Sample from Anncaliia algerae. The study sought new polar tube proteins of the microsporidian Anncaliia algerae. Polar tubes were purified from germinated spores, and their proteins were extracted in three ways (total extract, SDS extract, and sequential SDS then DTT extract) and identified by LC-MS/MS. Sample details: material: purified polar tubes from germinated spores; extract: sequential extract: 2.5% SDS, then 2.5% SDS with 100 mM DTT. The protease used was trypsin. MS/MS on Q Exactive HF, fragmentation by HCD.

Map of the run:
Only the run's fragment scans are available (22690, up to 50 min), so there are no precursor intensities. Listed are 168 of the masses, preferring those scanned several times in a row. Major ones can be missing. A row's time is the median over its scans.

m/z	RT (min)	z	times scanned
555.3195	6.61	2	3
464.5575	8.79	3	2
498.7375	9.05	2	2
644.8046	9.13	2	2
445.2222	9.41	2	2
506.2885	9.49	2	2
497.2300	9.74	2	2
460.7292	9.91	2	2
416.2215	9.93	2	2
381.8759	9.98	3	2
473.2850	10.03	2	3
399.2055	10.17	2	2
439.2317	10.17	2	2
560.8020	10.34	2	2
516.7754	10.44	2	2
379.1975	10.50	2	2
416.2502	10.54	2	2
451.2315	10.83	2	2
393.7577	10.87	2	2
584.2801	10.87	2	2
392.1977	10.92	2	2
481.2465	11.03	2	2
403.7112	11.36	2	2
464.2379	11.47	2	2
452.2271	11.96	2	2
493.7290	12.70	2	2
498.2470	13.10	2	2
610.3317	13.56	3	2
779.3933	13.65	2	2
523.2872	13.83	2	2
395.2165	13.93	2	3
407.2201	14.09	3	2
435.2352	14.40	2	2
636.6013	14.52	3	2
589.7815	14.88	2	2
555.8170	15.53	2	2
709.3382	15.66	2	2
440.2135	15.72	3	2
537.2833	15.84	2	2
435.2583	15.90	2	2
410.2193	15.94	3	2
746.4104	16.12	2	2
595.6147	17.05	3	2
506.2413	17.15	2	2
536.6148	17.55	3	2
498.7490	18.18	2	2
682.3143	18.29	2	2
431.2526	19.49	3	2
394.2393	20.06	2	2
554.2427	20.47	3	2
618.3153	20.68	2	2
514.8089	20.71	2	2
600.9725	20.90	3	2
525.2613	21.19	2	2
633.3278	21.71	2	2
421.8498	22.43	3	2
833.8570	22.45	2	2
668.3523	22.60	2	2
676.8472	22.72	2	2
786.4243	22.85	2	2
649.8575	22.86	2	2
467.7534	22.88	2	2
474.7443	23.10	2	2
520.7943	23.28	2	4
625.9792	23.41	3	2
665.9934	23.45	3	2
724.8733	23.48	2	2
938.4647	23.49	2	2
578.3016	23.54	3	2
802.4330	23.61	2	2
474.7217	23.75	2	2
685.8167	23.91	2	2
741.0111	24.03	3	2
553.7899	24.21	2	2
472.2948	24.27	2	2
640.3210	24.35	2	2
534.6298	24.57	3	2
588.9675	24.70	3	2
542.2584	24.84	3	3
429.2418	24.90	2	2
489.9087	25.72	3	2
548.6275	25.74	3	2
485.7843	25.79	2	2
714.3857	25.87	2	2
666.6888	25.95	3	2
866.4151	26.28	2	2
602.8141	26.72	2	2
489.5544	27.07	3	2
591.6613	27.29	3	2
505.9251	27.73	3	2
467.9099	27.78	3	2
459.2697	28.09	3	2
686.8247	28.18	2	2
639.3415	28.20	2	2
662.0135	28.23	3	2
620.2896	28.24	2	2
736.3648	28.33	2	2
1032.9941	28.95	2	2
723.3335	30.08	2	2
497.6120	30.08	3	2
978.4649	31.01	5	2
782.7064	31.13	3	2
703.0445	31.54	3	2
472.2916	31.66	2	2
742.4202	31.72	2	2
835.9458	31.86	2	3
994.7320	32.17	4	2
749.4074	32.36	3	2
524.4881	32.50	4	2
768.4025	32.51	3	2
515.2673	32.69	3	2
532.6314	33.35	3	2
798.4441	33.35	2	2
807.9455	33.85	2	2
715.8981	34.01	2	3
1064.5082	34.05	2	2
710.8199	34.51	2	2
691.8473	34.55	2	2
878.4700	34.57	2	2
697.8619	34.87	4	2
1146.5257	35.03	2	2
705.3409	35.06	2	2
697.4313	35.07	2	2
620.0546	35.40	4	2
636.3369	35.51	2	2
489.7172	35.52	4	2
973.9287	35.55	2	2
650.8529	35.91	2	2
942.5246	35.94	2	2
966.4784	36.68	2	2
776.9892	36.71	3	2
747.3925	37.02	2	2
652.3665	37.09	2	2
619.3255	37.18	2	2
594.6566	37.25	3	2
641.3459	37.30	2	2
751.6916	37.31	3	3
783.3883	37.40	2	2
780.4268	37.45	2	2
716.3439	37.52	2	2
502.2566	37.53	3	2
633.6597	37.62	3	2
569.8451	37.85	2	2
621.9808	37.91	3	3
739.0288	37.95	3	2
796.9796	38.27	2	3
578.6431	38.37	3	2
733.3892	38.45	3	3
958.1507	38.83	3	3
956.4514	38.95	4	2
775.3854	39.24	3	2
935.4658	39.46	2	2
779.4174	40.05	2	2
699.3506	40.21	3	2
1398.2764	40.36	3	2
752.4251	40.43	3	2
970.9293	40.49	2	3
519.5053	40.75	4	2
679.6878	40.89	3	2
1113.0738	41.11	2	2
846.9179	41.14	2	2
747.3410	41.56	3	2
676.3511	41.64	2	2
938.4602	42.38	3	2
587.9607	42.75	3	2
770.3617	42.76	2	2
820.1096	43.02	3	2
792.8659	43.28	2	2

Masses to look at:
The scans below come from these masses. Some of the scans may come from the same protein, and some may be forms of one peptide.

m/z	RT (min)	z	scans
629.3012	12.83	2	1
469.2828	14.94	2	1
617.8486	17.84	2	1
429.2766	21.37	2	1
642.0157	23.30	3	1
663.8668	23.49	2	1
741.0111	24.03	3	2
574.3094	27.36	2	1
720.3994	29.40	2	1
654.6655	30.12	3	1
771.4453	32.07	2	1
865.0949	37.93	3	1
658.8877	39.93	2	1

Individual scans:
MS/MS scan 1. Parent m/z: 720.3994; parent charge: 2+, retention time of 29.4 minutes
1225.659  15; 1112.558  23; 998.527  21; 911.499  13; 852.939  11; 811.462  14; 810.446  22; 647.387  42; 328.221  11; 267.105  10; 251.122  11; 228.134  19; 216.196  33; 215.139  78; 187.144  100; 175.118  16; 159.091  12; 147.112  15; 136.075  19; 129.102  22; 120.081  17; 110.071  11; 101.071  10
Best match: TLLNSTYPVYLR
Probability: 0.99
Protein: Leucine--tRNA ligase (H312_02407, A0A059EZ57)
Peak identities: 175.118 y1, 647.387 y5, 810.446 y6, 911.499 y7, 998.527 y8, 1112.558 y9, 1225.659 y10, 215.139 b2, 328.221 b3, 187.144 a2, 228.134 int LN, 136.075 imm. Y

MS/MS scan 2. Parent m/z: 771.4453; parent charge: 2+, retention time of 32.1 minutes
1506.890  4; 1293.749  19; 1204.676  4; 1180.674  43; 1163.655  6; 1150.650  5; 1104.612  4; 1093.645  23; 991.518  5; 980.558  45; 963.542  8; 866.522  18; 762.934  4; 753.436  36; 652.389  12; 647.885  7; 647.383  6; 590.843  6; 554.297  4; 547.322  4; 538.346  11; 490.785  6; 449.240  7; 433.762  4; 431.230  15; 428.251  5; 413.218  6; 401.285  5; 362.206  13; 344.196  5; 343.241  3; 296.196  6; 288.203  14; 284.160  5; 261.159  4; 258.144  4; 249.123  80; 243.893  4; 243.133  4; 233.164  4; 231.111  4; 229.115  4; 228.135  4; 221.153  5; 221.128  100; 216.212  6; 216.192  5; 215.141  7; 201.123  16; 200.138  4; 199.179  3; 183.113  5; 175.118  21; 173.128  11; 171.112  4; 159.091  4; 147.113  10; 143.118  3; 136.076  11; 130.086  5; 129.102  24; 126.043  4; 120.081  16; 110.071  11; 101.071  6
Best match: TFLSLNLTNHLLR
Probability: 0.99
Protein: Leucine--tRNA ligase (H312_02407, A0A059EZ57)
Peak identities: 175.118 y1, 288.203 y2, 401.285 y3, 538.346 y4, 652.389 y5, 753.436 y6, 866.522 y7, 433.762 y7(2+), 980.558 y8, 490.785 y8(2+), 1093.645 y9, 547.322 y9(2+), 1180.674 y10, 590.843 y10(2+), 1293.749 y11, 647.383 y11(2+), 249.123 b2, 362.206 b3, 449.240 b4, 963.542 y8-17, 1163.655 y10-17, 231.111 b2-18, 344.196 b3-18, 431.230 b4-18, 221.128 a2, 762.934 parent-17(2+), 173.128 int LS-28, 183.113 int LS-18, 200.138 int LN-28, 201.123 int LS, 215.141 int LT, 228.135 int LN, 233.164 int FL-28, 261.159 int FL, 428.251 int LSLN, 110.071 imm. H, 120.081 imm. F, 647.885 y11(2+) iso1

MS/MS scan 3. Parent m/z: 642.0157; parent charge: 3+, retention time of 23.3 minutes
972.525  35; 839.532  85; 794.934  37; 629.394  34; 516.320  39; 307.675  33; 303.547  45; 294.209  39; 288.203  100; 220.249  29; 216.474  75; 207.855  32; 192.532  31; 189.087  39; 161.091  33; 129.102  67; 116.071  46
Best match: STPKPSAC[Carbamidomethyl]QQPLLIDLR
Probability: 0.90
Protein: Ricin B lectin domain-containing protein (H312_02904, A0A059EYA7)
Peak identities: 288.203 y2, 516.320 y4, 629.394 y5, 839.532 y7, 189.087 b2, 161.091 a2

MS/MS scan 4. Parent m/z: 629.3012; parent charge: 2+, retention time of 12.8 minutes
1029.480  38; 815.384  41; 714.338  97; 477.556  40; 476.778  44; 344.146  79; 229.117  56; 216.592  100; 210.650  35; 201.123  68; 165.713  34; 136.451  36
Best match: VEDVTPEPTDR
Probability: 0.90
Protein: 40S ribosomal protein S14 (H312_03417, A0A059EWV8)
Peak identities: 714.338 y6, 815.384 y7, 1029.480 y9, 229.117 b2, 344.146 b3, 201.123 a2

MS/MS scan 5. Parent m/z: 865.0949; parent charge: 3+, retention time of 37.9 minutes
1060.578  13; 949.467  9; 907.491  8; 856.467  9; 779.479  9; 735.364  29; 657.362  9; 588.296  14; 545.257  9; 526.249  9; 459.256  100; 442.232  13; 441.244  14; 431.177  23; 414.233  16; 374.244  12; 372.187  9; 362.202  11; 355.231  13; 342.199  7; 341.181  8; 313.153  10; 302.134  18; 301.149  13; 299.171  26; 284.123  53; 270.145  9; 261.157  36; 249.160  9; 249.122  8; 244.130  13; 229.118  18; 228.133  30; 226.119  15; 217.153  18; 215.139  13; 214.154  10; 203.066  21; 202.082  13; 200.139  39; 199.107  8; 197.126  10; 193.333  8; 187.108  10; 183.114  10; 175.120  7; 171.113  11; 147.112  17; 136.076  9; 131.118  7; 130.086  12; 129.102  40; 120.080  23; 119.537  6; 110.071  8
Best match: DSVELISNVLDKQDSDVFEPTNK via the M+1 peak
Probability: 0.99
Protein: Ricin B lectin domain-containing protein (H312_02904, A0A059EYA7)
Peak identities: 147.112 y1, 261.157 y2, 362.202 y3, 459.256 y4, 588.296 y5, 735.364 y6, 949.467 y8, 203.066 b2, 302.134 b3, 431.177 b4, 129.102 y1-18, 130.086 y1-17, 244.130 y2-17, 441.244 y4-18, 442.232 y4-17, 284.123 b3-18, 526.249 b5-18, 171.113 int PT-28, 187.108 int SV, 199.107 int PT, 202.082 int SN, 229.118 int VE, 301.149 int SNV, 342.199 int VEL, 372.187 int DKQ, 414.233 int ISNV, 120.080 imm. F

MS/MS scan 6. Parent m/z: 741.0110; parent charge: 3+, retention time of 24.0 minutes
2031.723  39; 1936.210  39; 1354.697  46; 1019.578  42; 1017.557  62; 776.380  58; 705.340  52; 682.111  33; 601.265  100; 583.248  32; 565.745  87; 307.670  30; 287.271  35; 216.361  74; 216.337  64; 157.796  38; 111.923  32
Best match: SHRDESSPYAAMLAATDAAEK
Probability: 0.60
Protein: 40S ribosomal protein S14 (H312_03417, A0A059EWV8), if the peptide is right
Peak identities: 705.340 y7, 776.380 y8, 565.745 b10(2+), 601.265 b11(2+)

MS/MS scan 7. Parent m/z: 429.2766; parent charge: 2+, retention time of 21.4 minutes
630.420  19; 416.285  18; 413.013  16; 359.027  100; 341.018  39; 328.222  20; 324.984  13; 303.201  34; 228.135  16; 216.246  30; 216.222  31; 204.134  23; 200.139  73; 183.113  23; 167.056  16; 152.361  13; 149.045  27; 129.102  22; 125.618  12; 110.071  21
Best match: NLTIIVGK
Probability: 0.99
Protein: Leucine--tRNA ligase (H312_02407, A0A059EZ57)
Peak identities: 204.134 y2, 303.201 y3, 416.285 y4, 630.420 y6, 228.135 b2, 129.102 y1-18, 200.139 a2, 328.222 int LTI

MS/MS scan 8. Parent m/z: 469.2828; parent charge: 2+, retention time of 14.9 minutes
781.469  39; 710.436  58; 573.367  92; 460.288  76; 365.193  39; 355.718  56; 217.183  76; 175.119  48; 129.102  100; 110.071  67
Best match: GVAHILATR
Probability: 0.99
Protein: 40S ribosomal protein S14 (H312_03417, A0A059EWV8)
Peak identities: 175.119 y1, 460.288 y4, 573.367 y5, 710.436 y6, 355.718 y6(2+), 781.469 y7, 365.193 b4, 129.102 a2, 110.071 imm. H

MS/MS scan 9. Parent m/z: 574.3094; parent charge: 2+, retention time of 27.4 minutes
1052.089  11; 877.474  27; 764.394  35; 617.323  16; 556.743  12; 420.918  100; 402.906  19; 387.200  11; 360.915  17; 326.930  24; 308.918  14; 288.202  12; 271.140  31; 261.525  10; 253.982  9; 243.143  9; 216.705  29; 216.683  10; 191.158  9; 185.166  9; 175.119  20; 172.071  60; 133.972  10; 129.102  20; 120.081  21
Best match: GNVLFLEAER
Probability: 0.99
Protein: Uncharacterized protein (H312_02412, A0A059EZP4)
Peak identities: 175.119 y1, 617.323 y5, 764.394 y6, 877.474 y7, 172.071 b2, 271.140 b3, 243.143 a3, 120.081 imm. F

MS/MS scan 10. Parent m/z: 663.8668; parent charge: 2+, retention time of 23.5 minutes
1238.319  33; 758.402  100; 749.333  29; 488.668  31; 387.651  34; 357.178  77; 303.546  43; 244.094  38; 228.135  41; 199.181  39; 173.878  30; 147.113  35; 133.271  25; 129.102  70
Best match: INEIVPALNSEK
Probability: 0.90
Protein: tRNA-binding domain-containing protein (H312_01268, A0A059F2D2)
Peak identities: 147.113 y1, 758.402 y7, 228.135 b2, 357.178 b3, 129.102 y1-18, 244.094 int NE

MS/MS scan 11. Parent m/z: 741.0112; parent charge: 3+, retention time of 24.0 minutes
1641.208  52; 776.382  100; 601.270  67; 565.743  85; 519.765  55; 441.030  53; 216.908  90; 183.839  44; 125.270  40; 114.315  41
Best match: SHRDESSPYAAMLAATDAAEK
Probability: 0.60
Protein: 40S ribosomal protein S14 (H312_03417, A0A059EWV8), if the peptide is right
Peak identities: 776.382 y8, 565.743 b10(2+), 601.270 b11(2+)

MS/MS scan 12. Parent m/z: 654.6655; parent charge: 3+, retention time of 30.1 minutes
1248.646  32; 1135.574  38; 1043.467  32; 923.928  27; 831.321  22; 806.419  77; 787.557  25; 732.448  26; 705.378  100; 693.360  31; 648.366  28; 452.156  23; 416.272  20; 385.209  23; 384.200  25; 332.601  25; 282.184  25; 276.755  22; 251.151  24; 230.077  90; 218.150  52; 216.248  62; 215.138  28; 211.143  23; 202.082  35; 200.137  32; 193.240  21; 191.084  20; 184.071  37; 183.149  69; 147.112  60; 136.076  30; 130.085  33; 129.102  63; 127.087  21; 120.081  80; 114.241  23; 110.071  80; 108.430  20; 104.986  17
Best match: NDTFVHITDLTGSETIAK
Probability: 0.99
Protein: 40S ribosomal protein S14 (H312_03417, A0A059EWV8)
Peak identities: 147.112 y1, 218.150 y2, 648.366 y6, 705.378 y7, 806.419 y8, 1135.574 y11, 1248.646 y12, 693.360 y13(2+), 230.077 b2, 1043.467 b9, 129.102 y1-18, 130.085 y1-17, 200.137 y2-18, 202.082 a2, 215.138 int IT, 251.151 int HI, 384.200 int FVH, 110.071 imm. H, 120.081 imm. F

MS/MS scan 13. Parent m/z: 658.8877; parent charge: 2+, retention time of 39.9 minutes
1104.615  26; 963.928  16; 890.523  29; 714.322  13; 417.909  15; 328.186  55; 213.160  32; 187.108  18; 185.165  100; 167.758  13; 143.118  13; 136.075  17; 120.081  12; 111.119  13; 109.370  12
Best match: LVDVSTIESLIK
Probability: 0.90
Protein: RRM domain-containing protein (H312_03326, A0A059EWI9)
Peak identities: 890.523 y8, 1104.615 y10, 213.160 b2, 328.186 b3, 185.165 a2, 187.108 int VS

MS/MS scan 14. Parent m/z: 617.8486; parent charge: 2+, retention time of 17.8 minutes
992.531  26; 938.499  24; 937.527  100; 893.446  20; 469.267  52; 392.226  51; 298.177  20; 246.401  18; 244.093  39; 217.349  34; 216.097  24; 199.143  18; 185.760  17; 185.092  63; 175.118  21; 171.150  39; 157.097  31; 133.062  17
Best match: SPLPGPGAQAAIR
Probability: 0.90
Protein: 40S ribosomal protein S14 (H312_03417, A0A059EWV8)
Peak identities: 175.118 y1, 392.226 y8(2+), 937.527 y10, 469.267 y10(2+), 185.092 b2, 298.177 b3, 157.097 a2

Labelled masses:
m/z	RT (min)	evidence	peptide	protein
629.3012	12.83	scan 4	VEDVTPEPTDR	40S ribosomal protein S14 (A0A059EWV8)
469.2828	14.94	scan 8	GVAHILATR	40S ribosomal protein S14 (A0A059EWV8)
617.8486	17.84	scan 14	SPLPGPGAQAAIR	40S ribosomal protein S14 (A0A059EWV8)
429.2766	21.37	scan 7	NLTIIVGK	Leucine--tRNA ligase (A0A059EZ57)
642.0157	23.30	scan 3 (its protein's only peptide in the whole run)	STPKPSAC[Carbamidomethyl]QQPLLIDLR	Ricin B lectin domain-containing protein (A0A059EYA7) (rests on one peptide)
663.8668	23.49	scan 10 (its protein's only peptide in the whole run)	INEIVPALNSEK	tRNA-binding domain-containing protein (A0A059F2D2) (rests on one peptide)
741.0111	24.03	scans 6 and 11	SHRDESSPYAAMLAATDAAEK (uncertain)	40S ribosomal protein S14 (A0A059EWV8), if the peptide is right
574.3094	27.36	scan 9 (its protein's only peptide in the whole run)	GNVLFLEAER	Uncharacterized protein (A0A059EZP4) (rests on one peptide)
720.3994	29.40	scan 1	TLLNSTYPVYLR	Leucine--tRNA ligase (A0A059EZ57)
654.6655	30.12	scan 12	NDTFVHITDLTGSETIAK	40S ribosomal protein S14 (A0A059EWV8)
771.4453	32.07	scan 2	TFLSLNLTNHLLR	Leucine--tRNA ligase (A0A059EZ57)
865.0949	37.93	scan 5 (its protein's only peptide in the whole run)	DSVELISNVLDKQDSDVFEPTNK via the M+1 peak	Ricin B lectin domain-containing protein (A0A059EYA7) (rests on one peptide)
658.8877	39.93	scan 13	LVDVSTIESLIK	RRM domain-containing protein (A0A059EWI9)

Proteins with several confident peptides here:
- Scans 1, 2 and 7: 3 peptides of Leucine--tRNA ligase (H312_02407, A0A059EZ57). These scans cover residues 181-193, 357-368 and 610-617 of its 729 residues.
- Scans 3 and 5: 2 peptides of Ricin B lectin domain-containing protein (H312_02904, A0A059EYA7). These scans cover residues 315-337 and 367-383 of its 417 residues.
- Scans 4, 8, 12 and 14: 4 peptides of 40S ribosomal protein S14 (H312_03417, A0A059EWV8). These scans cover residues 14-40, 90-102 and 115-125 of its 137 residues. Scans 6 and 11 may belong here too.